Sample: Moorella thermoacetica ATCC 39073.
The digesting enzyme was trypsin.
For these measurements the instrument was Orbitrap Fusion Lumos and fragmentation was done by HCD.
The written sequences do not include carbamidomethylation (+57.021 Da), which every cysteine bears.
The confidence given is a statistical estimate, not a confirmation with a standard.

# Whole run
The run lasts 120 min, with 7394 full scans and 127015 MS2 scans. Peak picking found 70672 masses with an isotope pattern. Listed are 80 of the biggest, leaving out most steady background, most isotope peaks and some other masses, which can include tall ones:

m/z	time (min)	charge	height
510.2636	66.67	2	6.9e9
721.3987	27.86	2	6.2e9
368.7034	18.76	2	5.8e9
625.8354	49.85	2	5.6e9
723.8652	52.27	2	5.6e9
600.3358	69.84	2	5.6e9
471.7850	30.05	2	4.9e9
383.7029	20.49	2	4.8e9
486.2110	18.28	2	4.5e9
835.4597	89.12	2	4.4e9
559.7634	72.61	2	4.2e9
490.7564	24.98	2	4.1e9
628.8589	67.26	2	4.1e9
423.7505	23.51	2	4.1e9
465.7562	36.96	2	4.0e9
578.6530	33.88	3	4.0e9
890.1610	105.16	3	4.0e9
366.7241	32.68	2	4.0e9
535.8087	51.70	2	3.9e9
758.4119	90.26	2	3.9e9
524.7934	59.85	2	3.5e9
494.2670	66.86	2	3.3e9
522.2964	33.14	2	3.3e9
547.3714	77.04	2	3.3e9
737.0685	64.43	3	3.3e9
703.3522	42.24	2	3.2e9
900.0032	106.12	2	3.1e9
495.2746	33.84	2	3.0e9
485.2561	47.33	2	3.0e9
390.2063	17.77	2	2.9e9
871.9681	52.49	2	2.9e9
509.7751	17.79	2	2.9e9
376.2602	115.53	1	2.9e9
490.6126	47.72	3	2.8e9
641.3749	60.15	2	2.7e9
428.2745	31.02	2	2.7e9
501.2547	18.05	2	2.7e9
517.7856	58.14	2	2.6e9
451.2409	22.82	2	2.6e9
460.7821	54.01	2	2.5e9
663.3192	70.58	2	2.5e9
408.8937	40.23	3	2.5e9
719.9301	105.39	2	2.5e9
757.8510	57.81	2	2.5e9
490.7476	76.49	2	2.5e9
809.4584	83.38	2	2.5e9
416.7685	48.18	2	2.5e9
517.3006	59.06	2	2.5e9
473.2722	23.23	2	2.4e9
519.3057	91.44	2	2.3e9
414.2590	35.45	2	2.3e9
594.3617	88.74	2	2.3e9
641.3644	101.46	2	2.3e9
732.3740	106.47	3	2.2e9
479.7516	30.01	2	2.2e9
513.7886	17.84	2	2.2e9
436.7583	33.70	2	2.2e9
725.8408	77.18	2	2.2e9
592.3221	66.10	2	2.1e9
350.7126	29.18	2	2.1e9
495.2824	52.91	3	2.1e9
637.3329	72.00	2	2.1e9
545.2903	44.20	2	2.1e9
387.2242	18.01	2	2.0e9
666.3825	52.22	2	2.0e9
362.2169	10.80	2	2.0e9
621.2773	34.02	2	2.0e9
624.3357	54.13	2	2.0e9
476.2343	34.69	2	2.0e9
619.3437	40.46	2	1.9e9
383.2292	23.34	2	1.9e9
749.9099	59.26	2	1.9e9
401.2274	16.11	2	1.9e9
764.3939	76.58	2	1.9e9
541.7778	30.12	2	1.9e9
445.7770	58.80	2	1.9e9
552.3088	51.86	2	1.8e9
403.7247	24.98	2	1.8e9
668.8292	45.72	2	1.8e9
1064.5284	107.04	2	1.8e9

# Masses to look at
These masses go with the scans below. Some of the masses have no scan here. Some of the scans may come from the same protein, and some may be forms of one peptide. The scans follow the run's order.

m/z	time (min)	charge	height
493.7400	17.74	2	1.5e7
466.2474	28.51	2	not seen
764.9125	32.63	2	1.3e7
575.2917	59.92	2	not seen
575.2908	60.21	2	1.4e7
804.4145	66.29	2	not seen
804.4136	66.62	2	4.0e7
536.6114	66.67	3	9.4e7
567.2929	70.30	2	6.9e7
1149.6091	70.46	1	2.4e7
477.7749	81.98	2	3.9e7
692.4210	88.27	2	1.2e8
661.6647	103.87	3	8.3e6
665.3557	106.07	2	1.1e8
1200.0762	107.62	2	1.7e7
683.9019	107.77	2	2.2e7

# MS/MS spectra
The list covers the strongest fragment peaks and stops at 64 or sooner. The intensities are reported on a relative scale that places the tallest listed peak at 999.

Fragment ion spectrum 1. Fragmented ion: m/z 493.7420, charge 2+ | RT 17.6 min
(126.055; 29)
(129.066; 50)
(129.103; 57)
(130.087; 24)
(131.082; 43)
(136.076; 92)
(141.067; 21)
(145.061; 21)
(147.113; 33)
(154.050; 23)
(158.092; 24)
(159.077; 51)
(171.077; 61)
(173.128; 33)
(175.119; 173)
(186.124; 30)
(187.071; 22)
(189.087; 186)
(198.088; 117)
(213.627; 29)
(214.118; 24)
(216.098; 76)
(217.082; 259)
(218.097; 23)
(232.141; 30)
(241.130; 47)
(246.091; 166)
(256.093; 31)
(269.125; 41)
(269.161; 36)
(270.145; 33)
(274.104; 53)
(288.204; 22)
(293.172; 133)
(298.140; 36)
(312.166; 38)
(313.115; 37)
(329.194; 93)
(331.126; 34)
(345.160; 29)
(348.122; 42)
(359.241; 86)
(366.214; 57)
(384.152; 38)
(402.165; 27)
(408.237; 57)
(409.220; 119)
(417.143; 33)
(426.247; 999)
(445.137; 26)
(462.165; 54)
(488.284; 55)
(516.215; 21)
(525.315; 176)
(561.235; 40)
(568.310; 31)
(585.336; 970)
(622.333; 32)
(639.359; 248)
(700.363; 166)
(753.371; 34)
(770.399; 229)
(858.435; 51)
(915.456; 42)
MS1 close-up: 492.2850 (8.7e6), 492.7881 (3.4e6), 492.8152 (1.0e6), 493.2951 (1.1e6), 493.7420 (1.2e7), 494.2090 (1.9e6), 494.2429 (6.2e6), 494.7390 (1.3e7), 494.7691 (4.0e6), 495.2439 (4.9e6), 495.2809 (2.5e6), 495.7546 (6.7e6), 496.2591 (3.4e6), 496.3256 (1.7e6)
First choice: SEMNVPPGR, firm
From: Valine--tRNA ligase (valS, Q2RL27)
Fragment assignments:
(126.055; 29) n/a
(129.066; 50) n/a
(129.103; 57) n/a
(130.087; 24) n/a
(131.082; 43) n/a
(136.076; 92) n/a
(141.067; 21) n/a
(145.061; 21) n/a
(147.113; 33) n/a
(154.050; 23) n/a
(158.092; 24) y1-NH3
(159.077; 51) n/a
(171.077; 61) n/a
(173.128; 33) n/a
(175.119; 173) y1
(186.124; 30) internal-NV-CO
(187.071; 22) n/a
(189.087; 186) a2
(198.088; 117) n/a
(213.627; 29) y4²⁺
(214.118; 24) internal-NV
(216.098; 76) n/a
(217.082; 259) b2
(218.097; 23) internal-MN-CO
(232.141; 30) y2
(241.130; 47) n/a
(246.091; 166) internal-MN
(256.093; 31) n/a
(269.125; 41) n/a
(269.161; 36) n/a
(270.145; 33) n/a
(274.104; 53) n/a
(288.204; 22) n/a
(293.172; 133) n/a
(298.140; 36) n/a
(312.166; 38) y3-NH3
(313.115; 37) n/a
(329.194; 93) y3
(331.126; 34) n/a
(345.160; 29) internal-MNV
(348.122; 42) b3
(359.241; 86) n/a
(366.214; 57) n/a
(384.152; 38) n/a
(402.165; 27) n/a
(408.237; 57) y4-H2O
(409.220; 119) y4-NH3
(417.143; 33) n/a
(426.247; 999) y4
(445.137; 26) b4-NH3
(462.165; 54) b4
(488.284; 55) n/a
(516.215; 21) n/a
(525.315; 176) y5
(561.235; 40) b5
(568.310; 31) n/a
(585.336; 970) n/a
(622.333; 32) y6-NH3
(639.359; 248) y6
(700.363; 166) n/a
(753.371; 34) y7-NH3
(770.399; 229) y7
(858.435; 51) n/a
(915.456; 42) n/a
Likely co-fragmented peptide: AGSADPEAIR, 2+, precursor 493.75. Ions: b2 129.07, b3 216.10, y2 288.20, y3 359.24, b5 402.17, y4 488.28, y5 585.34, y6 700.36, y8 858.44, y9 915.46

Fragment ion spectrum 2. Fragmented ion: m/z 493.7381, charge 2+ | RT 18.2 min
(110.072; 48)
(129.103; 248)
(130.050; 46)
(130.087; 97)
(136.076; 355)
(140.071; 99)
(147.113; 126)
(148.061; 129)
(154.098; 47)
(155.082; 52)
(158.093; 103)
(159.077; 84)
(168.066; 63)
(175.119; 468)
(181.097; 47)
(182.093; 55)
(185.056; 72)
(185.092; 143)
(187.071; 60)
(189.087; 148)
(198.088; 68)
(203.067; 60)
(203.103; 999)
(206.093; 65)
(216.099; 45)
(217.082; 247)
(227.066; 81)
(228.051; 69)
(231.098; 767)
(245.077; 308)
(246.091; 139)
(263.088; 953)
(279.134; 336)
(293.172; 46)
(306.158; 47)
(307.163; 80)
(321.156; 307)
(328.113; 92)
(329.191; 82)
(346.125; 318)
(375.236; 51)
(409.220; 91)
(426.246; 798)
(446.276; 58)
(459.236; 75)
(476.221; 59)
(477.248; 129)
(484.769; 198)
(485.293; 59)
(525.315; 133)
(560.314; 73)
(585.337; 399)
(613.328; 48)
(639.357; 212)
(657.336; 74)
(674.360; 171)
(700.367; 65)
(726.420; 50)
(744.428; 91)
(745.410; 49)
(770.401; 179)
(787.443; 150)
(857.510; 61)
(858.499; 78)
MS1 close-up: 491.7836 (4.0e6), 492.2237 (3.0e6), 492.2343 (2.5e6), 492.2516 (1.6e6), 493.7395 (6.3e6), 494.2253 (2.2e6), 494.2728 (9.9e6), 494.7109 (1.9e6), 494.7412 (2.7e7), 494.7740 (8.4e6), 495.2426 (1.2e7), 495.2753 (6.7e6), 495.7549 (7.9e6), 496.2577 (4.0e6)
The same precursor as scan 1. Recurring here: that scan's b2, y1, y3, y4, y5, y6 and y7.
First choice: SEMNVPPGR, firm
From: Valine--tRNA ligase (valS, Q2RL27)
Fragment assignments:
(110.072; 48) n/a
(129.103; 248) n/a
(130.050; 46) n/a
(130.087; 97) n/a
(136.076; 355) n/a
(140.071; 99) n/a
(147.113; 126) n/a
(148.061; 129) n/a
(154.098; 47) n/a
(155.082; 52) n/a
(158.093; 103) y1-NH3
(159.077; 84) n/a
(168.066; 63) n/a
(175.119; 468) y1
(181.097; 47) n/a
(182.093; 55) n/a
(185.056; 72) n/a
(185.092; 143) n/a
(187.071; 60) n/a
(189.087; 148) a2
(198.088; 68) n/a
(203.067; 60) n/a
(203.103; 999) n/a
(206.093; 65) n/a
(216.099; 45) n/a
(217.082; 247) b2
(227.066; 81) n/a
(228.051; 69) n/a
(231.098; 767) n/a
(245.077; 308) n/a
(246.091; 139) n/a
(263.088; 953) n/a
(279.134; 336) n/a
(293.172; 46) n/a
(306.158; 47) n/a
(307.163; 80) n/a
(321.156; 307) n/a
(328.113; 92) n/a
(329.191; 82) y3
(346.125; 318) n/a
(375.236; 51) n/a
(409.220; 91) y4-NH3
(426.246; 798) y4
(446.276; 58) n/a
(459.236; 75) n/a
(476.221; 59) n/a
(477.248; 129) n/a
(484.769; 198) n/a
(485.293; 59) n/a
(525.315; 133) y5
(560.314; 73) n/a
(585.337; 399) n/a
(613.328; 48) n/a
(639.357; 212) y6
(657.336; 74) n/a
(674.360; 171) n/a
(700.367; 65) n/a
(726.420; 50) n/a
(744.428; 91) n/a
(745.410; 49) n/a
(770.401; 179) y7
(787.443; 150) n/a
(857.510; 61) n/a
(858.499; 78) n/a

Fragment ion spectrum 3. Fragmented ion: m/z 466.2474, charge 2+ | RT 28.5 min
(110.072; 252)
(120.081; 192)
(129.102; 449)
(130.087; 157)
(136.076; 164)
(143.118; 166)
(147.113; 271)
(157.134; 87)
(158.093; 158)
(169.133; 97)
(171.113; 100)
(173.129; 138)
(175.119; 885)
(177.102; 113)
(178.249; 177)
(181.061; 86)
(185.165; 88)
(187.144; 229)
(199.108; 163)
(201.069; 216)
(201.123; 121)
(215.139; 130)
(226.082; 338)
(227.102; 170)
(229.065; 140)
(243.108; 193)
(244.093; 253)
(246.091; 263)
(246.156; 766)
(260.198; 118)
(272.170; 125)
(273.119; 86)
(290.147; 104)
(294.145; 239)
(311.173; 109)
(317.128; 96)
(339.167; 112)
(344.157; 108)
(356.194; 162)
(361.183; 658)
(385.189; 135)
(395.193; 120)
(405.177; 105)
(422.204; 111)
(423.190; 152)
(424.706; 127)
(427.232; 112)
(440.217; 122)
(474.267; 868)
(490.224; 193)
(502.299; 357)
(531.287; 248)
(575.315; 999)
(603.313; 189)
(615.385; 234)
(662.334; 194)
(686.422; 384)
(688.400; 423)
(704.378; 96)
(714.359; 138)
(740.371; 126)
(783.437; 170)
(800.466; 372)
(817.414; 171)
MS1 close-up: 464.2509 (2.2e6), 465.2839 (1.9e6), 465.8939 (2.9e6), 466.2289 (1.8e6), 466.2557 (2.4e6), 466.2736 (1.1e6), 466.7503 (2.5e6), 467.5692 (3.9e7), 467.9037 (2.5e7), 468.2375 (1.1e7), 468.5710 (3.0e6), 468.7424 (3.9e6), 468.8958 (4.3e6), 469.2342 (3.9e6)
First choice: ENLTLADR, firm
From: Valine--tRNA ligase (valS, Q2RL27)
Fragment assignments:
(110.072; 252) n/a
(120.081; 192) n/a
(129.102; 449) n/a
(130.087; 157) n/a
(136.076; 164) n/a
(143.118; 166) n/a
(147.113; 271) n/a
(157.134; 87) n/a
(158.093; 158) y1-NH3
(169.133; 97) n/a
(171.113; 100) n/a
(173.129; 138) n/a
(175.119; 885) y1
(177.102; 113) n/a
(178.249; 177) n/a
(181.061; 86) n/a
(185.165; 88) n/a
(187.144; 229) n/a
(199.108; 163) n/a
(201.069; 216) n/a
(201.123; 121) n/a
(215.139; 130) n/a
(226.082; 338) b2-H2O
(227.102; 170) n/a
(229.065; 140) n/a
(243.108; 193) n/a
(244.093; 253) b2
(246.091; 263) n/a
(246.156; 766) n/a
(260.198; 118) n/a
(272.170; 125) n/a
(273.119; 86) y2-NH3
(290.147; 104) y2
(294.145; 239) n/a
(311.173; 109) n/a
(317.128; 96) n/a
(339.167; 112) b3-H2O
(344.157; 108) y3-NH3
(356.194; 162) n/a
(361.183; 658) y3
(385.189; 135) n/a
(395.193; 120) n/a
(405.177; 105) n/a
(422.204; 111) n/a
(423.190; 152) n/a
(424.706; 127) n/a
(427.232; 112) n/a
(440.217; 122) b4-H2O
(474.267; 868) y4
(490.224; 193) n/a
(502.299; 357) n/a
(531.287; 248) n/a
(575.315; 999) y5
(603.313; 189) n/a
(615.385; 234) n/a
(662.334; 194) n/a
(686.422; 384) n/a
(688.400; 423) y6
(704.378; 96) n/a
(714.359; 138) n/a
(740.371; 126) n/a
(783.437; 170) n/a
(800.466; 372) n/a
(817.414; 171) n/a
Likely co-fragmented peptide: MNALNQIK, 2+, precursor 466.25. Ions: y1 147.11, b2 246.09, y2 260.20, b3 317.13, y4 502.30, y5 615.39, y6 686.42, y7 800.47

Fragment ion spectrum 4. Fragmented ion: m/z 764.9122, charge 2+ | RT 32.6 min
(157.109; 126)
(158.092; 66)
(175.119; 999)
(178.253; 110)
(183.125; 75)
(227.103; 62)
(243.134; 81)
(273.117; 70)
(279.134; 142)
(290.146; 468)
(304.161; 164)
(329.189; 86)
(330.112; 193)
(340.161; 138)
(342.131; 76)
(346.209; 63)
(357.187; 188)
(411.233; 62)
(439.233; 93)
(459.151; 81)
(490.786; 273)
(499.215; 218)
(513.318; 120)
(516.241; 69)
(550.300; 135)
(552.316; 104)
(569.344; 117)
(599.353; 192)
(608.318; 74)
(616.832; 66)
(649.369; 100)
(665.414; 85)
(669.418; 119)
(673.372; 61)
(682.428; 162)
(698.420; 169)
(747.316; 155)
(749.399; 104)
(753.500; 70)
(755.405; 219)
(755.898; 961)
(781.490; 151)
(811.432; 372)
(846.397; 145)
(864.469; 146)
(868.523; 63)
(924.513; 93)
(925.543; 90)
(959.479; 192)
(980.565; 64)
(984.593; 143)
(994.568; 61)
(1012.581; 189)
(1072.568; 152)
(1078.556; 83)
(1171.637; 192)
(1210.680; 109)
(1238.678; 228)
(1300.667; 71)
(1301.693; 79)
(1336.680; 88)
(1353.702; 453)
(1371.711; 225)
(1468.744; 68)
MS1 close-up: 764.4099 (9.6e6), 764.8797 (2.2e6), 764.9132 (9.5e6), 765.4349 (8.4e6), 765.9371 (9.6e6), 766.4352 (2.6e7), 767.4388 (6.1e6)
First choice: RAEVILVSGSPEDR at M+1, firm
From: Valine--tRNA ligase (valS, Q2RL27)
Fragment assignments:
(157.109; 126) y1-H2O
(158.092; 66) y1-NH3
(175.119; 999) y1
(178.253; 110) n/a
(183.125; 75) n/a
(227.103; 62) internal-PE
(243.134; 81) n/a
(273.117; 70) y2-NH3
(279.134; 142) n/a
(290.146; 468) y2
(304.161; 164) n/a
(329.189; 86) a3
(330.112; 193) n/a
(340.161; 138) b3-NH3
(342.131; 76) internal-PED
(346.209; 63) n/a
(357.187; 188) b3
(411.233; 62) n/a
(439.233; 93) b4-NH3
(459.151; 81) n/a
(490.786; 273) n/a
(499.215; 218) y4-NH3
(513.318; 120) n/a
(516.241; 69) y4
(550.300; 135) n/a
(552.316; 104) b5-NH3
(569.344; 117) b5
(599.353; 192) n/a
(608.318; 74) n/a
(616.832; 66) n/a
(649.369; 100) n/a
(665.414; 85) n/a
(669.418; 119) n/a
(673.372; 61) n/a
(682.428; 162) b6
(698.420; 169) n/a
(747.316; 155) y7
(749.399; 104) n/a
(753.500; 70) a7
(755.405; 219) precursor-H2O²⁺
(755.898; 961) precursor-NH3²⁺
(781.490; 151) b7
(811.432; 372) n/a
(846.397; 145) y8
(864.469; 146) n/a
(868.523; 63) b8
(924.513; 93) n/a
(925.543; 90) b9
(959.479; 192) y9
(980.565; 64) n/a
(984.593; 143) n/a
(994.568; 61) b10-H2O
(1012.581; 189) b10
(1072.568; 152) y10
(1078.556; 83) n/a
(1171.637; 192) y11
(1210.680; 109) a12
(1238.678; 228) b12
(1300.667; 71) y12
(1301.693; 79) n/a
(1336.680; 88) b13-NH3
(1353.702; 453) b13
(1371.711; 225) y13
(1468.744; 68) n/a

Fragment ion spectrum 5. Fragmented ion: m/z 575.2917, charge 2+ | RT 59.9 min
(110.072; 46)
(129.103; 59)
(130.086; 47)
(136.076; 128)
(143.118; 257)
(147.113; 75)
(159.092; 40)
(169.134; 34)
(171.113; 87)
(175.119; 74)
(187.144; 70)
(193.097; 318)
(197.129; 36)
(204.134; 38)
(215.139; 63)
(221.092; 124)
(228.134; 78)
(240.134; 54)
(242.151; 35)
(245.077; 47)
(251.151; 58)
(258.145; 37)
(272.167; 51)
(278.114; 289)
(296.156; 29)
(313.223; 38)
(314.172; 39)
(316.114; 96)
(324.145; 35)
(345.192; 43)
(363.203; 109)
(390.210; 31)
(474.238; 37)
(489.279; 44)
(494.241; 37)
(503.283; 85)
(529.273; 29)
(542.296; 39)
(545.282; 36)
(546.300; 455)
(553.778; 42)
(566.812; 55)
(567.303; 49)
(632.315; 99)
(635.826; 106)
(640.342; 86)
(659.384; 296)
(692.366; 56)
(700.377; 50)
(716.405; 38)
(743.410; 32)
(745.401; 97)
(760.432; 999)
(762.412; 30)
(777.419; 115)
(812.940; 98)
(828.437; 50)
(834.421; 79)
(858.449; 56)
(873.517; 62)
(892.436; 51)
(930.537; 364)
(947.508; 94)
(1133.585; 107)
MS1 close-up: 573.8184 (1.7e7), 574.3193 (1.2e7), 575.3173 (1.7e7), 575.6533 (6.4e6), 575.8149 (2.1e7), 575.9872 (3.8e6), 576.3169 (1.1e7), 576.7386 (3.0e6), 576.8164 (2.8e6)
First choice: GSIM[+15.9949]LSSWPR, good
From: Valine--tRNA ligase (valS, Q2RL27)
Fragment assignments:
(110.072; 46) n/a
(129.103; 59) n/a
(130.086; 47) n/a
(136.076; 128) n/a
(143.118; 257) n/a
(147.113; 75) n/a
(159.092; 40) immonium W
(169.134; 34) n/a
(171.113; 87) n/a
(175.119; 74) y1
(187.144; 70) n/a
(193.097; 318) n/a
(197.129; 36) n/a
(204.134; 38) n/a
(215.139; 63) n/a
(221.092; 124) n/a
(228.134; 78) n/a
(240.134; 54) b3-H2O
(242.151; 35) n/a
(245.077; 47) n/a
(251.151; 58) n/a
(258.145; 37) b3
(272.167; 51) n/a
(278.114; 289) n/a
(296.156; 29) n/a
(313.223; 38) n/a
(314.172; 39) n/a
(316.114; 96) n/a
(324.145; 35) n/a
(345.192; 43) n/a
(363.203; 109) n/a
(390.210; 31) n/a
(474.238; 37) n/a
(489.279; 44) n/a
(494.241; 37) n/a
(503.283; 85) n/a
(529.273; 29) n/a
(542.296; 39) n/a
(545.282; 36) y4
(546.300; 455) n/a
(553.778; 42) n/a
(566.812; 55) n/a
(567.303; 49) n/a
(632.315; 99) y5
(635.826; 106) n/a
(640.342; 86) n/a
(659.384; 296) n/a
(692.366; 56) n/a
(700.377; 50) n/a
(716.405; 38) n/a
(743.410; 32) n/a
(745.401; 97) y6
(760.432; 999) n/a
(762.412; 30) n/a
(777.419; 115) n/a
(812.940; 98) n/a
(828.437; 50) y7-CH4SO
(834.421; 79) n/a
(858.449; 56) n/a
(873.517; 62) n/a
(892.436; 51) y7
(930.537; 364) n/a
(947.508; 94) n/a
(1133.585; 107) n/a

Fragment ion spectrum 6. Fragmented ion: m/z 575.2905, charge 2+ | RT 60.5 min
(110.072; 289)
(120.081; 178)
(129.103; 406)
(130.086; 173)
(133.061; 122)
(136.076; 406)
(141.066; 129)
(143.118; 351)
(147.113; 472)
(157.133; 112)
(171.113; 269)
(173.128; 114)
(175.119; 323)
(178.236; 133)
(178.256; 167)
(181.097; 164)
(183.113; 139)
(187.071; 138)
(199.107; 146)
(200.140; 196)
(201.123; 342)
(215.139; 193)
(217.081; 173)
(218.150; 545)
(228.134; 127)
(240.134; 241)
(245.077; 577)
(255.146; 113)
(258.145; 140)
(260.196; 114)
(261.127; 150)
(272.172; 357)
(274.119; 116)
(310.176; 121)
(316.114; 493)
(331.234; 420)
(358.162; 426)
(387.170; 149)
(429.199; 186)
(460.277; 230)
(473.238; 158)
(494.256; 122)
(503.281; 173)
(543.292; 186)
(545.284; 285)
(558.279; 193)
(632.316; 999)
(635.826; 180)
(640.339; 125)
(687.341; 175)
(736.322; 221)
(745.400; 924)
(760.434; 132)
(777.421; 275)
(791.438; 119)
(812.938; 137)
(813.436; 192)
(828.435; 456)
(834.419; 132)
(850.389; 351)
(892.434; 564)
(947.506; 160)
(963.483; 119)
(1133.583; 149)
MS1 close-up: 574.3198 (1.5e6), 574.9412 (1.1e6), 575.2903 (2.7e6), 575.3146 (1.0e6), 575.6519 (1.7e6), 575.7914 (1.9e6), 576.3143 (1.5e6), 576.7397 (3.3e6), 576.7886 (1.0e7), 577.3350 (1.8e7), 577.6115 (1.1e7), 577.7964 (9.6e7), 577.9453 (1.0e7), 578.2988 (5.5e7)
The same precursor as scan 5. The peaks in common include scan 5's b3, y1, y4, y5, y6 and y7.
First choice: GSIM[+15.9949]LSSWPR, firm
From: Valine--tRNA ligase (valS, Q2RL27)
Fragment assignments:
(110.072; 289) n/a
(120.081; 178) n/a
(129.103; 406) n/a
(130.086; 173) n/a
(133.061; 122) n/a
(136.076; 406) n/a
(141.066; 129) n/a
(143.118; 351) n/a
(147.113; 472) n/a
(157.133; 112) n/a
(171.113; 269) n/a
(173.128; 114) n/a
(175.119; 323) y1
(178.236; 133) n/a
(178.256; 167) n/a
(181.097; 164) n/a
(183.113; 139) n/a
(187.071; 138) n/a
(199.107; 146) n/a
(200.140; 196) n/a
(201.123; 342) n/a
(215.139; 193) n/a
(217.081; 173) n/a
(218.150; 545) n/a
(228.134; 127) n/a
(240.134; 241) b3-H2O
(245.077; 577) n/a
(255.146; 113) y2-NH3
(258.145; 140) b3
(260.196; 114) n/a
(261.127; 150) n/a
(272.172; 357) y2
(274.119; 116) n/a
(310.176; 121) n/a
(316.114; 493) n/a
(331.234; 420) n/a
(358.162; 426) n/a
(387.170; 149) b4-H2O
(429.199; 186) n/a
(460.277; 230) n/a
(473.238; 158) n/a
(494.256; 122) y8-H2O²⁺
(503.281; 173) n/a
(543.292; 186) precursor-CH4SO²⁺
(545.284; 285) y4
(558.279; 193) n/a
(632.316; 999) y5
(635.826; 180) n/a
(640.339; 125) n/a
(687.341; 175) n/a
(736.322; 221) n/a
(745.400; 924) y6
(760.434; 132) n/a
(777.421; 275) n/a
(791.438; 119) n/a
(812.938; 137) n/a
(813.436; 192) n/a
(828.435; 456) y7-CH4SO
(834.419; 132) n/a
(850.389; 351) n/a
(892.434; 564) y7
(947.506; 160) n/a
(963.483; 119) n/a
(1133.583; 149) n/a

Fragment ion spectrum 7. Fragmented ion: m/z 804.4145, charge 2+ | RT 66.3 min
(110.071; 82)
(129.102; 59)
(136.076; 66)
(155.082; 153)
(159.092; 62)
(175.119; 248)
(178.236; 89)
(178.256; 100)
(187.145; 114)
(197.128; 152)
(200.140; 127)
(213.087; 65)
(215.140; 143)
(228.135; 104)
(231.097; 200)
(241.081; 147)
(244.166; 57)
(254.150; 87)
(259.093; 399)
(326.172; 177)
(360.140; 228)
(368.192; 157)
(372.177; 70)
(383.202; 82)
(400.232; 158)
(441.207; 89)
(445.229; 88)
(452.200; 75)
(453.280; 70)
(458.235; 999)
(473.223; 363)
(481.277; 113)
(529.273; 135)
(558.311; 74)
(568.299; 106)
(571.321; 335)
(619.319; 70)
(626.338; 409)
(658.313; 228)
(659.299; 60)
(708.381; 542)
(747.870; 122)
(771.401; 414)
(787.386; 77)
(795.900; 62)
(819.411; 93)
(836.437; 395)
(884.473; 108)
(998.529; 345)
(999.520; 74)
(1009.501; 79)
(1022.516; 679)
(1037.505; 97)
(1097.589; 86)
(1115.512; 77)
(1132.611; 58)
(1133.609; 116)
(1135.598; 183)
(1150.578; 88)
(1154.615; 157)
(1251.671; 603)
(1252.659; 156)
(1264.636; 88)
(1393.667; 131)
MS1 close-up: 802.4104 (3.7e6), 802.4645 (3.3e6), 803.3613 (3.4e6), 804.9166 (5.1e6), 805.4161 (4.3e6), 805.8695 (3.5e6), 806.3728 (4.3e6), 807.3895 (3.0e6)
First choice: ITEEIWQHLPGER, firm
From: Valine--tRNA ligase (valS, Q2RL27)
Fragment assignments:
(110.071; 82) immonium H
(129.102; 59) n/a
(136.076; 66) n/a
(155.082; 153) internal-PG
(159.092; 62) immonium W
(175.119; 248) y1
(178.236; 89) n/a
(178.256; 100) n/a
(187.145; 114) a2
(197.128; 152) b2-H2O
(200.140; 127) n/a
(213.087; 65) internal-TE-H2O
(215.140; 143) b2
(228.135; 104) n/a
(231.097; 200) internal-TE
(241.081; 147) internal-EE-H2O
(244.166; 57) n/a
(254.150; 87) n/a
(259.093; 399) internal-EE
(326.172; 177) b3-H2O
(360.140; 228) internal-TEE
(368.192; 157) n/a
(372.177; 70) internal-EEI
(383.202; 82) n/a
(400.232; 158) n/a
(441.207; 89) y4-NH3
(445.229; 88) a4
(452.200; 75) internal-WQH
(453.280; 70) n/a
(458.235; 999) y4
(473.223; 363) b4
(481.277; 113) n/a
(529.273; 135) n/a
(558.311; 74) n/a
(568.299; 106) y9²⁺
(571.321; 335) y5
(619.319; 70) n/a
(626.338; 409) n/a
(658.313; 228) n/a
(659.299; 60) n/a
(708.381; 542) y6
(747.870; 122) y12²⁺
(771.401; 414) n/a
(787.386; 77) n/a
(795.900; 62) precursor-NH3²⁺
(819.411; 93) y7-NH3
(836.437; 395) y7
(884.473; 108) n/a
(998.529; 345) n/a
(999.520; 74) n/a
(1009.501; 79) n/a
(1022.516; 679) y8
(1037.505; 97) b8
(1097.589; 86) n/a
(1115.512; 77) n/a
(1132.611; 58) n/a
(1133.609; 116) n/a
(1135.598; 183) y9
(1150.578; 88) b9
(1154.615; 157) n/a
(1251.671; 603) n/a
(1252.659; 156) n/a
(1264.636; 88) y10
(1393.667; 131) y11

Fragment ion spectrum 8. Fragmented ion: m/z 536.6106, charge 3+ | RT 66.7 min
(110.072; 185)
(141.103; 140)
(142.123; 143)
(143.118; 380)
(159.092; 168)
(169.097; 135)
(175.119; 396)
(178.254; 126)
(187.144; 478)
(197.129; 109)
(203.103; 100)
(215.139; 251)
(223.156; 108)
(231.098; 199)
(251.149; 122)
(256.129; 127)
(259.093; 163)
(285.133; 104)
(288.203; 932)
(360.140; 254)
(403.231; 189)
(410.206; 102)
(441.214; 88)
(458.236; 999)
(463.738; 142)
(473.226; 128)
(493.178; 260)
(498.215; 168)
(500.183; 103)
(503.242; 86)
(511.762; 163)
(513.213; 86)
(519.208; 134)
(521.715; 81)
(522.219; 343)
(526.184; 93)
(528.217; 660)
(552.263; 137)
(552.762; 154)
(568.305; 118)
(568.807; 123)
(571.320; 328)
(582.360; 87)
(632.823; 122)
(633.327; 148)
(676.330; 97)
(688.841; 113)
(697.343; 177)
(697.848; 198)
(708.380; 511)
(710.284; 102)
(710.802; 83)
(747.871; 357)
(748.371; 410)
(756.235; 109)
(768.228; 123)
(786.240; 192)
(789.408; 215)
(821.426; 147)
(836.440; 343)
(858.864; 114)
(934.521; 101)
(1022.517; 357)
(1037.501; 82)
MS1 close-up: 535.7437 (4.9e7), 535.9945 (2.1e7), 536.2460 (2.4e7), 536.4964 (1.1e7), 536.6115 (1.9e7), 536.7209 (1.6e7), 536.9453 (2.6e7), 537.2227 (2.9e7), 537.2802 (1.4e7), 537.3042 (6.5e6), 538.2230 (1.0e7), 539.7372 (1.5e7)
Same neutral mass as scan 7, at another charge and at about the same time. Recurring here: that scan's y1, y4, y5, y6, y7, y8, y9²⁺ and y12²⁺.
First choice: ITEEIWQHLPGER, firm
From: Valine--tRNA ligase (valS, Q2RL27)
Fragment assignments:
(110.072; 185) immonium H
(141.103; 140) n/a
(142.123; 143) n/a
(143.118; 380) n/a
(159.092; 168) immonium W
(169.097; 135) n/a
(175.119; 396) y1
(178.254; 126) n/a
(187.144; 478) a2
(197.129; 109) b2-H2O
(203.103; 100) internal-TE-CO
(215.139; 251) b2
(223.156; 108) internal-HL-CO
(231.098; 199) internal-TE
(251.149; 122) internal-HL
(256.129; 127) n/a
(259.093; 163) internal-EE
(285.133; 104) n/a
(288.203; 932) n/a
(360.140; 254) internal-TEE
(403.231; 189) n/a
(410.206; 102) y7-NH3²⁺
(441.214; 88) y4-NH3
(458.236; 999) y4
(463.738; 142) n/a
(473.226; 128) b4
(493.178; 260) n/a
(498.215; 168) n/a
(500.183; 103) n/a
(503.242; 86) n/a
(511.762; 163) y8²⁺
(513.213; 86) n/a
(519.208; 134) n/a
(521.715; 81) n/a
(522.219; 343) n/a
(526.184; 93) n/a
(528.217; 660) n/a
(552.263; 137) n/a
(552.762; 154) n/a
(568.305; 118) y9²⁺
(568.807; 123) y9²⁺+i
(571.320; 328) y5
(582.360; 87) n/a
(632.823; 122) y10²⁺
(633.327; 148) y10²⁺+i
(676.330; 97) n/a
(688.841; 113) y11-NH3²⁺
(697.343; 177) y11²⁺
(697.848; 198) y11²⁺+i
(708.380; 511) y6
(710.284; 102) n/a
(710.802; 83) n/a
(747.871; 357) y12²⁺
(748.371; 410) y12²⁺+i
(756.235; 109) n/a
(768.228; 123) n/a
(786.240; 192) n/a
(789.408; 215) n/a
(821.426; 147) n/a
(836.440; 343) y7
(858.864; 114) n/a
(934.521; 101) n/a
(1022.517; 357) y8
(1037.501; 82) b8

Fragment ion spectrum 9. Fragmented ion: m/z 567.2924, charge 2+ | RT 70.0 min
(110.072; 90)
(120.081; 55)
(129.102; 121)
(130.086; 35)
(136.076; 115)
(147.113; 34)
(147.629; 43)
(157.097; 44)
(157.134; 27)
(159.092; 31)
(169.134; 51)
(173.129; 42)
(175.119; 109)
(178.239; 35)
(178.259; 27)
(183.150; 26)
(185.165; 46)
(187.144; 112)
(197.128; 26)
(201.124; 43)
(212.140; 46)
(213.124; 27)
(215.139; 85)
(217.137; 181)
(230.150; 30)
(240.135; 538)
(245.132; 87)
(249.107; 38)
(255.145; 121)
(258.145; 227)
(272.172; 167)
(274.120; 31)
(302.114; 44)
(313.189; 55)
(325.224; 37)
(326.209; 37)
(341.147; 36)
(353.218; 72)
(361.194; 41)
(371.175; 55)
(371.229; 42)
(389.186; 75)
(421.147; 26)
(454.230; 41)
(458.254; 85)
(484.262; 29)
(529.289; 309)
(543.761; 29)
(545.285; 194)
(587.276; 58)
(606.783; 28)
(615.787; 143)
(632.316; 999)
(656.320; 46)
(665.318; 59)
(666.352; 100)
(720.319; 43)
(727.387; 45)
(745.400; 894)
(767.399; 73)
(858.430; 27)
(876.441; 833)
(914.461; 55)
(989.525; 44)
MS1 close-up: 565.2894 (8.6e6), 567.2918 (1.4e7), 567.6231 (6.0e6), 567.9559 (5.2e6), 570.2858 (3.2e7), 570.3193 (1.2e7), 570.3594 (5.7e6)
Against scan 6, the neutral mass is about 16.00 Da lighter. Recurring here: scan 6's b3, y1, y2, y4, y5 and y6. Shifted by that mass: that scan's y7 to 876.44.
First choice: GSIMLSSWPR, firm
From: Valine--tRNA ligase (valS, Q2RL27)
Fragment assignments:
(110.072; 90) n/a
(120.081; 55) n/a
(129.102; 121) n/a
(130.086; 35) n/a
(136.076; 115) n/a
(147.113; 34) n/a
(147.629; 43) n/a
(157.097; 44) n/a
(157.134; 27) n/a
(159.092; 31) immonium W
(169.134; 51) n/a
(173.129; 42) internal-SI-CO
(175.119; 109) y1
(178.239; 35) n/a
(178.259; 27) n/a
(183.150; 26) n/a
(185.165; 46) n/a
(187.144; 112) n/a
(197.128; 26) n/a
(201.124; 43) internal-SI
(212.140; 46) n/a
(213.124; 27) n/a
(215.139; 85) n/a
(217.137; 181) internal-IM-CO
(230.150; 30) a3
(240.135; 538) b3-H2O
(245.132; 87) internal-IM
(249.107; 38) n/a
(255.145; 121) y2-NH3
(258.145; 227) b3
(272.172; 167) y2
(274.120; 31) internal-SW
(302.114; 44) n/a
(313.189; 55) n/a
(325.224; 37) n/a
(326.209; 37) n/a
(341.147; 36) n/a
(353.218; 72) n/a
(361.194; 41) n/a
(371.175; 55) b4-H2O
(371.229; 42) n/a
(389.186; 75) b4
(421.147; 26) n/a
(454.230; 41) n/a
(458.254; 85) y3
(484.262; 29) b5-H2O
(529.289; 309) n/a
(543.761; 29) n/a
(545.285; 194) y4
(587.276; 58) n/a
(606.783; 28) n/a
(615.787; 143) n/a
(632.316; 999) y5
(656.320; 46) n/a
(665.318; 59) n/a
(666.352; 100) n/a
(720.319; 43) n/a
(727.387; 45) y6-H2O
(745.400; 894) y6
(767.399; 73) n/a
(858.430; 27) y7-H2O
(876.441; 833) y7
(914.461; 55) n/a
(989.525; 44) y8

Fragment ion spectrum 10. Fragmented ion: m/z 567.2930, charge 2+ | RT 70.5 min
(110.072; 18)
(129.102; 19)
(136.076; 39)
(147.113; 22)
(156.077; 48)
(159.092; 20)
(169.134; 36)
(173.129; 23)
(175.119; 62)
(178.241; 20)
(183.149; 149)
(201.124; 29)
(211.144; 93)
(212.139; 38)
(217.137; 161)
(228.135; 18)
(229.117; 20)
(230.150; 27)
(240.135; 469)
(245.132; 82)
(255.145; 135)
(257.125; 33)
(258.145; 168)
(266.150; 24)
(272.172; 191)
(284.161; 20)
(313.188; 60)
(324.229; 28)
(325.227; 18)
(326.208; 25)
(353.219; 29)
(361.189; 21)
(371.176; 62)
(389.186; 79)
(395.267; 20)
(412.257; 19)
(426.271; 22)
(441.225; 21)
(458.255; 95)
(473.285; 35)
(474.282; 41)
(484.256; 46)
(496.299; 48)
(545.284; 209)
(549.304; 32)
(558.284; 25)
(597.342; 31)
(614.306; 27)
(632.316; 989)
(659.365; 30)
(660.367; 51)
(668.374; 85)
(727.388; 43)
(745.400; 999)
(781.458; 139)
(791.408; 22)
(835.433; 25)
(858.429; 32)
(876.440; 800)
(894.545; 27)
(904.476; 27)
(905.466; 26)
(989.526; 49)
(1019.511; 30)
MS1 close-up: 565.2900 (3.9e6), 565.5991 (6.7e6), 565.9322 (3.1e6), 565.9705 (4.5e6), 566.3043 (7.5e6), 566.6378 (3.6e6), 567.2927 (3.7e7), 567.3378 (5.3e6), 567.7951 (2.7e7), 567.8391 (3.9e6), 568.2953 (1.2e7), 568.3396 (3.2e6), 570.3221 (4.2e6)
The same precursor as scan 9 and at about the same time. Recurring here: that scan's y1, y2, y3, y4, y5, y6, y7 and y8.
First choice: GSIMLSSWPR, firm
From: Valine--tRNA ligase (valS, Q2RL27)
Fragment assignments:
(110.072; 18) n/a
(129.102; 19) n/a
(136.076; 39) n/a
(147.113; 22) n/a
(156.077; 48) n/a
(159.092; 20) immonium W
(169.134; 36) n/a
(173.129; 23) internal-SI-CO
(175.119; 62) y1
(178.241; 20) n/a
(183.149; 149) n/a
(201.124; 29) internal-SI
(211.144; 93) n/a
(212.139; 38) n/a
(217.137; 161) internal-IM-CO
(228.135; 18) n/a
(229.117; 20) n/a
(230.150; 27) a3
(240.135; 469) b3-H2O
(245.132; 82) internal-IM
(255.145; 135) y2-NH3
(257.125; 33) n/a
(258.145; 168) b3
(266.150; 24) n/a
(272.172; 191) y2
(284.161; 20) n/a
(313.188; 60) n/a
(324.229; 28) n/a
(325.227; 18) n/a
(326.208; 25) n/a
(353.219; 29) n/a
(361.189; 21) a4
(371.176; 62) b4-H2O
(389.186; 79) b4
(395.267; 20) n/a
(412.257; 19) n/a
(426.271; 22) n/a
(441.225; 21) y3-NH3
(458.255; 95) y3
(473.285; 35) n/a
(474.282; 41) n/a
(484.256; 46) b5-H2O
(496.299; 48) n/a
(545.284; 209) y4
(549.304; 32) n/a
(558.284; 25) precursor-H2O²⁺
(597.342; 31) n/a
(614.306; 27) y5-H2O
(632.316; 989) y5
(659.365; 30) n/a
(660.367; 51) n/a
(668.374; 85) n/a
(727.388; 43) y6-H2O
(745.400; 999) y6
(781.458; 139) n/a
(791.408; 22) n/a
(835.433; 25) n/a
(858.429; 32) y7-H2O
(876.440; 800) y7
(894.545; 27) n/a
(904.476; 27) n/a
(905.466; 26) n/a
(989.526; 49) y8
(1019.511; 30) n/a

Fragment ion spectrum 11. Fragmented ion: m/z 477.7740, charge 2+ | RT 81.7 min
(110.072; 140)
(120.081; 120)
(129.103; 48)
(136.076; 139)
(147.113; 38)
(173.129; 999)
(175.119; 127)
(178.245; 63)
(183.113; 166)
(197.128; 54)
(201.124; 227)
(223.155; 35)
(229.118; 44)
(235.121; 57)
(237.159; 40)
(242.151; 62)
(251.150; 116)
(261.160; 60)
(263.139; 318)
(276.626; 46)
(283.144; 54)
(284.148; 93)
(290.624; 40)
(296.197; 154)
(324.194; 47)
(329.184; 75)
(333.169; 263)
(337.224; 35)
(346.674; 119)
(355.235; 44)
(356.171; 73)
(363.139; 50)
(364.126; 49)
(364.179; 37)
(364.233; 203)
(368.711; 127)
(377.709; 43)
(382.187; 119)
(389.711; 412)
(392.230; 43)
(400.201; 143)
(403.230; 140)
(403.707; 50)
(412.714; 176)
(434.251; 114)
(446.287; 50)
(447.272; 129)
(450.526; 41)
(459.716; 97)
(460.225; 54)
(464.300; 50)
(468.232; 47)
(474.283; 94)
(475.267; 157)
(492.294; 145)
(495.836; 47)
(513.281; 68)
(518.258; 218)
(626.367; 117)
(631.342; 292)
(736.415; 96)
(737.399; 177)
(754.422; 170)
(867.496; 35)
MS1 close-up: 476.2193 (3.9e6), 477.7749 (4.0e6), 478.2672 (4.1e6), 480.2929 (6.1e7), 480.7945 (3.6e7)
First choice: SLQLLHPF, firm
From: Valine--tRNA ligase (valS, Q2RL27)
Fragment assignments:
(110.072; 140) immonium H
(120.081; 120) immonium F
(129.103; 48) n/a
(136.076; 139) n/a
(147.113; 38) n/a
(173.129; 999) a2
(175.119; 127) n/a
(178.245; 63) n/a
(183.113; 166) b2-H2O
(197.128; 54) n/a
(201.124; 227) b2
(223.155; 35) n/a
(229.118; 44) n/a
(235.121; 57) n/a
(237.159; 40) n/a
(242.151; 62) n/a
(251.150; 116) n/a
(261.160; 60) n/a
(263.139; 318) y2
(276.626; 46) n/a
(283.144; 54) n/a
(284.148; 93) n/a
(290.624; 40) n/a
(296.197; 154) n/a
(324.194; 47) n/a
(329.184; 75) b3
(333.169; 263) n/a
(337.224; 35) n/a
(346.674; 119) n/a
(355.235; 44) internal-LQL
(356.171; 73) n/a
(363.139; 50) n/a
(364.126; 49) n/a
(364.179; 37) n/a
(364.233; 203) internal-LLH
(368.711; 127) n/a
(377.709; 43) y6²⁺
(382.187; 119) y3-H2O
(389.711; 412) n/a
(392.230; 43) n/a
(400.201; 143) y3
(403.230; 140) n/a
(403.707; 50) n/a
(412.714; 176) n/a
(434.251; 114) y7²⁺
(446.287; 50) n/a
(447.272; 129) n/a
(450.526; 41) n/a
(459.716; 97) n/a
(460.225; 54) n/a
(464.300; 50) n/a
(468.232; 47) n/a
(474.283; 94) n/a
(475.267; 157) n/a
(492.294; 145) internal-QLLH
(495.836; 47) n/a
(513.281; 68) y4
(518.258; 218) n/a
(626.367; 117) y5
(631.342; 292) n/a
(736.415; 96) n/a
(737.399; 177) y6-NH3
(754.422; 170) y6
(867.496; 35) y7

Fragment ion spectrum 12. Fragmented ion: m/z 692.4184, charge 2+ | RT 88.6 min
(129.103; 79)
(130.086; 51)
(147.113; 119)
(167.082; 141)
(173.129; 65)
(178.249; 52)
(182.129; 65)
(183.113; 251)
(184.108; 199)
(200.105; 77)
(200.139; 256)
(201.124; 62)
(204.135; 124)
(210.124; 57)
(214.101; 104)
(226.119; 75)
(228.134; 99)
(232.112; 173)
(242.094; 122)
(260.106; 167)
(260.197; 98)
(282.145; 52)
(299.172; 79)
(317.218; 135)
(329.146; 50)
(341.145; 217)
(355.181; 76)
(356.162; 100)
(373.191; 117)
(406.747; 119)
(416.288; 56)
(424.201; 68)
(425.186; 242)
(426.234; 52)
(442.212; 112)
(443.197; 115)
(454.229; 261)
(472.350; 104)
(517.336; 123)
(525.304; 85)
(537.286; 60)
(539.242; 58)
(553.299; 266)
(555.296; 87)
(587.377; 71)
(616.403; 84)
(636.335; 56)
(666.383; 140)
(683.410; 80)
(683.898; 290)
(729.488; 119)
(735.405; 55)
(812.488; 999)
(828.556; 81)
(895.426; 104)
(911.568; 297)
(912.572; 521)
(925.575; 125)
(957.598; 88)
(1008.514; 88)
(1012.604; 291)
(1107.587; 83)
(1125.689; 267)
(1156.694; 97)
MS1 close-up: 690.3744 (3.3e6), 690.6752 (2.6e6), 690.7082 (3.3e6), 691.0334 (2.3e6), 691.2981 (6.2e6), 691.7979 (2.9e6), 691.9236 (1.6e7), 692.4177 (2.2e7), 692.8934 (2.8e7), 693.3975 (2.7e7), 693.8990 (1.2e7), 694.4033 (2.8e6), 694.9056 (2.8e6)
First choice: QVAQEVLVTVLGK, good
From: Valine--tRNA ligase (valS, Q2RL27)
Fragment assignments:
(129.103; 79) y1-H2O
(130.086; 51) y1-NH3
(147.113; 119) y1
(167.082; 141) n/a
(173.129; 65) n/a
(178.249; 52) n/a
(182.129; 65) n/a
(183.113; 251) n/a
(184.108; 199) n/a
(200.105; 77) n/a
(200.139; 256) a2
(201.124; 62) n/a
(204.135; 124) y2
(210.124; 57) b2-H2O
(214.101; 104) n/a
(226.119; 75) n/a
(228.134; 99) b2
(232.112; 173) n/a
(242.094; 122) n/a
(260.106; 167) n/a
(260.197; 98) n/a
(282.145; 52) b3-NH3
(299.172; 79) b3
(317.218; 135) y3
(329.146; 50) internal-AQE
(341.145; 217) n/a
(355.181; 76) n/a
(356.162; 100) n/a
(373.191; 117) n/a
(406.747; 119) n/a
(416.288; 56) y4
(424.201; 68) n/a
(425.186; 242) n/a
(426.234; 52) n/a
(442.212; 112) n/a
(443.197; 115) n/a
(454.229; 261) n/a
(472.350; 104) n/a
(517.336; 123) y5
(525.304; 85) n/a
(537.286; 60) n/a
(539.242; 58) b5-NH3
(553.299; 266) n/a
(555.296; 87) n/a
(587.377; 71) n/a
(616.403; 84) y6
(636.335; 56) n/a
(666.383; 140) n/a
(683.410; 80) precursor-H2O²⁺
(683.898; 290) precursor-NH3²⁺
(729.488; 119) y7
(735.405; 55) n/a
(812.488; 999) n/a
(828.556; 81) y8
(895.426; 104) n/a
(911.568; 297) n/a
(912.572; 521) n/a
(925.575; 125) n/a
(957.598; 88) y9
(1008.514; 88) n/a
(1012.604; 291) n/a
(1107.587; 83) n/a
(1125.689; 267) n/a
(1156.694; 97) y11
Likely co-fragmented peptide: QMLSLPQDLVIK, 2+, precursor 692.89. Ions: b2 260.11, y2 260.20, b3 373.19, y4 472.35, y5 587.38, y7 812.49, y8 925.58, y9 1012.60, y10 1125.69

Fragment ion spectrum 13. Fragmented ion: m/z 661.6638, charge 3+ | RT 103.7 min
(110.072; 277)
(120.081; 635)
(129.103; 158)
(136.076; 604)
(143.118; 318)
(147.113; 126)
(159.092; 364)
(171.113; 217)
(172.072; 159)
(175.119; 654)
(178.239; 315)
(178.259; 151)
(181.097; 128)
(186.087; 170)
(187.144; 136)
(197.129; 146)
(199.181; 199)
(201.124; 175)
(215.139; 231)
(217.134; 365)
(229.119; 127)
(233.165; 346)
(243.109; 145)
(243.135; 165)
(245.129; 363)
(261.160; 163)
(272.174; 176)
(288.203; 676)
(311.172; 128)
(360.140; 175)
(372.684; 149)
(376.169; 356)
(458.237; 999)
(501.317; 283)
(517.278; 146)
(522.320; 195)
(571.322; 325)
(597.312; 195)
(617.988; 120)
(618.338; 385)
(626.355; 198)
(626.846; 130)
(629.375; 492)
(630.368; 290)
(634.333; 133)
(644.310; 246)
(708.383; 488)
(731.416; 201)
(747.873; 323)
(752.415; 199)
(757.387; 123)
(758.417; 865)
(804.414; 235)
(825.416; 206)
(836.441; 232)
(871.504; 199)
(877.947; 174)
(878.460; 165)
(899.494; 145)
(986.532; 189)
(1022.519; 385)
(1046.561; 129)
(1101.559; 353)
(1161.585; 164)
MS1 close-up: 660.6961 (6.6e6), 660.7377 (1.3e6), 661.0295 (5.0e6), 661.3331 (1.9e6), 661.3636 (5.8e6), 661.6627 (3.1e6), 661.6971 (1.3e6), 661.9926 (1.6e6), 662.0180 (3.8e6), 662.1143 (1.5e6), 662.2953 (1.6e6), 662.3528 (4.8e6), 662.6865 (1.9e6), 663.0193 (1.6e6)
Against scan 7, the neutral mass is about 375.16 Da heavier. The peaks in common include that scan's y1, y4, y5, y6, y7, y8 and y12²⁺.
First choice: MPFITEEIWQHLPGER, firm
From: Valine--tRNA ligase (valS, Q2RL27)
Fragment assignments:
(110.072; 277) immonium H
(120.081; 635) immonium F
(129.103; 158) n/a
(136.076; 604) n/a
(143.118; 318) n/a
(147.113; 126) n/a
(159.092; 364) immonium W
(171.113; 217) n/a
(172.072; 159) n/a
(175.119; 654) y1
(178.239; 315) n/a
(178.259; 151) n/a
(181.097; 128) y3²⁺
(186.087; 170) n/a
(187.144; 136) n/a
(197.129; 146) n/a
(199.181; 199) n/a
(201.124; 175) n/a
(215.139; 231) n/a
(217.134; 365) n/a
(229.119; 127) n/a
(233.165; 346) n/a
(243.109; 145) n/a
(243.135; 165) n/a
(245.129; 363) n/a
(261.160; 163) n/a
(272.174; 176) n/a
(288.203; 676) n/a
(311.172; 128) n/a
(360.140; 175) internal-TEE
(372.684; 149) n/a
(376.169; 356) b3
(458.237; 999) y4
(501.317; 283) n/a
(517.278; 146) n/a
(522.320; 195) n/a
(571.322; 325) y5
(597.312; 195) n/a
(617.988; 120) y15³⁺
(618.338; 385) n/a
(626.355; 198) n/a
(626.846; 130) n/a
(629.375; 492) n/a
(630.368; 290) n/a
(634.333; 133) n/a
(644.310; 246) n/a
(708.383; 488) y6
(731.416; 201) n/a
(747.873; 323) y12²⁺
(752.415; 199) n/a
(757.387; 123) n/a
(758.417; 865) n/a
(804.414; 235) y13²⁺
(825.416; 206) n/a
(836.441; 232) y7
(871.504; 199) n/a
(877.947; 174) y14²⁺
(878.460; 165) n/a
(899.494; 145) n/a
(986.532; 189) n/a
(1022.519; 385) y8
(1046.561; 129) n/a
(1101.559; 353) n/a
(1161.585; 164) n/a

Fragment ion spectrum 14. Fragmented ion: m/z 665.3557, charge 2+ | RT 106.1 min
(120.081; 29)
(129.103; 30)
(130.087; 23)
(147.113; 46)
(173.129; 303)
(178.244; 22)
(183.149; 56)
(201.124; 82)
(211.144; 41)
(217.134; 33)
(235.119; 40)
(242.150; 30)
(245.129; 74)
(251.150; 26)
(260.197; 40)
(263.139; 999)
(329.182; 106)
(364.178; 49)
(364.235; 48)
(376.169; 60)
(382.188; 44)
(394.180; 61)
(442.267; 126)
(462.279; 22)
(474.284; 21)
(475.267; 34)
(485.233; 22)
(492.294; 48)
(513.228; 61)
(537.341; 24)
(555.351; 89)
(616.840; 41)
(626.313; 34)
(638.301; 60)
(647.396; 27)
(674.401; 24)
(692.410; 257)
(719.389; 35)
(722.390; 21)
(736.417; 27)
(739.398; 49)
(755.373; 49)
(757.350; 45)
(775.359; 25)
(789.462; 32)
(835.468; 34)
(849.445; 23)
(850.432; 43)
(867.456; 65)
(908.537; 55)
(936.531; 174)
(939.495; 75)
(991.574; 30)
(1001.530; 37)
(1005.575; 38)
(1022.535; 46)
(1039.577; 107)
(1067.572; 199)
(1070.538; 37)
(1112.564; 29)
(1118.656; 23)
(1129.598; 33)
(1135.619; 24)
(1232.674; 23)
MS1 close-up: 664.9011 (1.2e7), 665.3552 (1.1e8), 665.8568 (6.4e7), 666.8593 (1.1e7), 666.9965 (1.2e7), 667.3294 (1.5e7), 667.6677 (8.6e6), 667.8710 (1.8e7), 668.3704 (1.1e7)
Compared with scan 11, the neutral mass is about 375.16 Da heavier. The peaks in common include that scan's b2, b3 and y2. Moved by the same mass: that scan's y3 to 775.36 (y6 here), y5 to 1001.53 (y8 here), y6 to 1129.60 (y9 here).
First choice: SLQLLHPFMPF, firm
From: Valine--tRNA ligase (valS, Q2RL27)
Fragment assignments:
(120.081; 29) immonium F
(129.103; 30) n/a
(130.087; 23) n/a
(147.113; 46) n/a
(173.129; 303) a2
(178.244; 22) n/a
(183.149; 56) n/a
(201.124; 82) b2
(211.144; 41) n/a
(217.134; 33) n/a
(235.119; 40) internal-HP
(242.150; 30) internal-LQ
(245.129; 74) y2-H2O
(251.150; 26) internal-LH
(260.197; 40) n/a
(263.139; 999) y2
(329.182; 106) b3
(364.178; 49) n/a
(364.235; 48) internal-LLH
(376.169; 60) y3-H2O
(382.188; 44) internal-HPF
(394.180; 61) y3
(442.267; 126) b4
(462.279; 22) n/a
(474.284; 21) n/a
(475.267; 34) n/a
(485.233; 22) n/a
(492.294; 48) internal-QLLH
(513.228; 61) internal-HPFM
(537.341; 24) b5-H2O
(555.351; 89) b5
(616.840; 41) n/a
(626.313; 34) n/a
(638.301; 60) y5
(647.396; 27) n/a
(674.401; 24) b6-H2O
(692.410; 257) b6
(719.389; 35) n/a
(722.390; 21) n/a
(736.417; 27) n/a
(739.398; 49) n/a
(755.373; 49) n/a
(757.350; 45) n/a
(775.359; 25) y6
(789.462; 32) b7
(835.468; 34) n/a
(849.445; 23) n/a
(850.432; 43) n/a
(867.456; 65) n/a
(908.537; 55) a8
(936.531; 174) b8
(939.495; 75) n/a
(991.574; 30) n/a
(1001.530; 37) y8
(1005.575; 38) n/a
(1022.535; 46) n/a
(1039.577; 107) a9
(1067.572; 199) b9
(1070.538; 37) n/a
(1112.564; 29) y9-NH3
(1118.656; 23) n/a
(1129.598; 33) y9
(1135.619; 24) n/a
(1232.674; 23) n/a

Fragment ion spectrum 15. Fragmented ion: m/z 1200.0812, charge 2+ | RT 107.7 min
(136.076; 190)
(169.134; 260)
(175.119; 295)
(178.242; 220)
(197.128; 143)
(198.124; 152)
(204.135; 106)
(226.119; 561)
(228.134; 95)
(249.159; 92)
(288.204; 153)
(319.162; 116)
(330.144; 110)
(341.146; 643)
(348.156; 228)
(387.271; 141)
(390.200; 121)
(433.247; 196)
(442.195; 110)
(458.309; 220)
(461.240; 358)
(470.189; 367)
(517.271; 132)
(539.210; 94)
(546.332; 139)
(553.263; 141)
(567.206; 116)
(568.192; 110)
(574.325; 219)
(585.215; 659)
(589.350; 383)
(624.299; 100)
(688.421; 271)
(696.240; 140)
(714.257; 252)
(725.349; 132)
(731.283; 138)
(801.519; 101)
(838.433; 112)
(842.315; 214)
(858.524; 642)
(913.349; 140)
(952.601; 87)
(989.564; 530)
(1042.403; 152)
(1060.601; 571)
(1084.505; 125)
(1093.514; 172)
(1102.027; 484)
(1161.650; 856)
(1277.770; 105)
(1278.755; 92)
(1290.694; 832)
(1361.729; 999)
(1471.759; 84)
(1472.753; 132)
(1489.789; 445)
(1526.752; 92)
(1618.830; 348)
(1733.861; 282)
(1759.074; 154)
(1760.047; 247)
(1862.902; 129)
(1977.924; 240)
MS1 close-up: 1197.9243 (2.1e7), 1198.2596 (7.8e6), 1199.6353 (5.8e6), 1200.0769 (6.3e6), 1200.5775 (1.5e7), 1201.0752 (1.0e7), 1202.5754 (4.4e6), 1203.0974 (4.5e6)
First choice: PVPQDEDEQAETAMGLVMAVIR, firm
From: Valine--tRNA ligase (valS, Q2RL27)
Fragment assignments:
(136.076; 190) n/a
(169.134; 260) a2
(175.119; 295) y1
(178.242; 220) n/a
(197.128; 143) b2
(198.124; 152) internal-PQ-CO
(204.135; 106) n/a
(226.119; 561) internal-PQ
(228.134; 95) n/a
(249.159; 92) n/a
(288.204; 153) y2
(319.162; 116) n/a
(330.144; 110) n/a
(341.146; 643) internal-PQD
(348.156; 228) n/a
(387.271; 141) y3
(390.200; 121) n/a
(433.247; 196) n/a
(442.195; 110) n/a
(458.309; 220) y4
(461.240; 358) n/a
(470.189; 367) internal-PQDE
(517.271; 132) n/a
(539.210; 94) n/a
(546.332; 139) n/a
(553.263; 141) n/a
(567.206; 116) n/a
(568.192; 110) n/a
(574.325; 219) n/a
(585.215; 659) internal-PQDED
(589.350; 383) y5
(624.299; 100) n/a
(688.421; 271) y6
(696.240; 140) n/a
(714.257; 252) internal-PQDEDE
(725.349; 132) n/a
(731.283; 138) n/a
(801.519; 101) n/a
(838.433; 112) n/a
(842.315; 214) n/a
(858.524; 642) y8
(913.349; 140) n/a
(952.601; 87) n/a
(989.564; 530) y9
(1042.403; 152) n/a
(1060.601; 571) y10
(1084.505; 125) n/a
(1093.514; 172) y20-NH3²⁺
(1102.027; 484) y20²⁺
(1161.650; 856) y11
(1277.770; 105) n/a
(1278.755; 92) n/a
(1290.694; 832) y12
(1361.729; 999) y13
(1471.759; 84) n/a
(1472.753; 132) y14-NH3
(1489.789; 445) y14
(1526.752; 92) n/a
(1618.830; 348) y15
(1733.861; 282) y16
(1759.074; 154) n/a
(1760.047; 247) n/a
(1862.902; 129) y17
(1977.924; 240) y18

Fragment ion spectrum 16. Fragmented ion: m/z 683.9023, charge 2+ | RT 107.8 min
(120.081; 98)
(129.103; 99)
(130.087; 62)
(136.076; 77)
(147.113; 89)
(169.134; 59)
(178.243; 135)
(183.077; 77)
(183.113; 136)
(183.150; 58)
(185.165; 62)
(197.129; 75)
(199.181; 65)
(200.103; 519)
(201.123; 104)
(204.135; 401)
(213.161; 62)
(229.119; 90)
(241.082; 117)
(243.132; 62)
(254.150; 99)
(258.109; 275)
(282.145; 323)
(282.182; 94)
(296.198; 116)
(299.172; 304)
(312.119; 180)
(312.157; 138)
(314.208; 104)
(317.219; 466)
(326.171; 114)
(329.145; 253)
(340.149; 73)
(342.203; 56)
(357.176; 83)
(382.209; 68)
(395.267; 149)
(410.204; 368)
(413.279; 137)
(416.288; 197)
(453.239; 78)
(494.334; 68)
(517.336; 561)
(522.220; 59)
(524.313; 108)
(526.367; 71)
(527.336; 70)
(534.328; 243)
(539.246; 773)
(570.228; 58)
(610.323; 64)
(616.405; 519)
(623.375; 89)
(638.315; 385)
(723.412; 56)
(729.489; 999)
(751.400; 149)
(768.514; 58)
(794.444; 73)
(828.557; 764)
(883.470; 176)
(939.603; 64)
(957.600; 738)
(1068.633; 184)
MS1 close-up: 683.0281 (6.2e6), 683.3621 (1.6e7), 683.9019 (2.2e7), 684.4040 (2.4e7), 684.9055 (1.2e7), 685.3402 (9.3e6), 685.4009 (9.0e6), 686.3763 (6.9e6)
Compared with scan 12, this peptide measures about 17.03 Da lighter. The peaks in common include that scan's y2, y3, y4, y5, y6, y7, y8 and y9. Moved by the same mass: that scan's b3 to 282.15.
First choice: [-17.0265]-QVAQEVLVTVLGK, firm
From: Valine--tRNA ligase (valS, Q2RL27)
Fragment assignments:
(120.081; 98) n/a
(129.103; 99) y1-H2O
(130.087; 62) y1-NH3
(136.076; 77) n/a
(147.113; 89) y1
(169.134; 59) n/a
(178.243; 135) n/a
(183.077; 77) n/a
(183.113; 136) a2
(183.150; 58) n/a
(185.165; 62) internal-VL-CO
(197.129; 75) n/a
(199.181; 65) n/a
(200.103; 519) internal-AQ
(201.123; 104) internal-VT
(204.135; 401) y2
(213.161; 62) internal-VL
(229.119; 90) internal-EV
(241.082; 117) n/a
(243.132; 62) n/a
(254.150; 99) a3
(258.109; 275) internal-QE
(282.145; 323) b3
(282.182; 94) n/a
(296.198; 116) internal-LVT-H2O
(299.172; 304) internal-VAQ
(312.119; 180) n/a
(312.157; 138) n/a
(314.208; 104) internal-LVT
(317.219; 466) y3
(326.171; 114) n/a
(329.145; 253) internal-AQE
(340.149; 73) n/a
(342.203; 56) internal-EVL
(357.176; 83) internal-QEV
(382.209; 68) a4
(395.267; 149) n/a
(410.204; 368) b4
(413.279; 137) internal-VLVT
(416.288; 197) y4
(453.239; 78) n/a
(494.334; 68) n/a
(517.336; 561) y5
(522.220; 59) b5-NH3
(524.313; 108) n/a
(526.367; 71) n/a
(527.336; 70) n/a
(534.328; 243) y10-H2O²⁺
(539.246; 773) b5
(570.228; 58) n/a
(610.323; 64) a6
(616.405; 519) y6
(623.375; 89) n/a
(638.315; 385) b6
(723.412; 56) n/a
(729.489; 999) y7
(751.400; 149) b7
(768.514; 58) n/a
(794.444; 73) n/a
(828.557; 764) y8
(883.470; 176) n/a
(939.603; 64) n/a
(957.600; 738) y9
(1068.633; 184) y10-NH3

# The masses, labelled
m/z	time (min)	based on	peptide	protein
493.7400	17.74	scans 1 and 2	SEMNVPPGR	valS
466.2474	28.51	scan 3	ENLTLADR	valS
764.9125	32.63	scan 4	RAEVILVSGSPEDR at M+1	valS
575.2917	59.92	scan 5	GSIM[+15.9949]LSSWPR	valS
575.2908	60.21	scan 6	GSIM[+15.9949]LSSWPR	valS
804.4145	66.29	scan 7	ITEEIWQHLPGER	valS
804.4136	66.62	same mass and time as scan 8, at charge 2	ITEEIWQHLPGER	valS
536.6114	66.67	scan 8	ITEEIWQHLPGER	valS
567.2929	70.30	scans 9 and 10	GSIMLSSWPR	valS
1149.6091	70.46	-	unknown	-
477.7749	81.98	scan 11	SLQLLHPF	valS
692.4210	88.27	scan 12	QVAQEVLVTVLGK	valS
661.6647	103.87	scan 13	MPFITEEIWQHLPGER	valS
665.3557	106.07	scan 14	SLQLLHPFMPF	valS
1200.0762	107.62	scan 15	PVPQDEDEQAETAMGLVMAVIR	valS
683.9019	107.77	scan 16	[-17.0265]-QVAQEVLVTVLGK	valS

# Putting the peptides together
- Scans 1, 2, 3, 4, 5, 6, 7, 8, 9, 10, 11, 12, 13, 14, 15 and 16: 10 peptides of Valine--tRNA ligase (valS, Q2RL27). These scans cover residues 601-608, 666-734 and 741-763 of its 880 residues.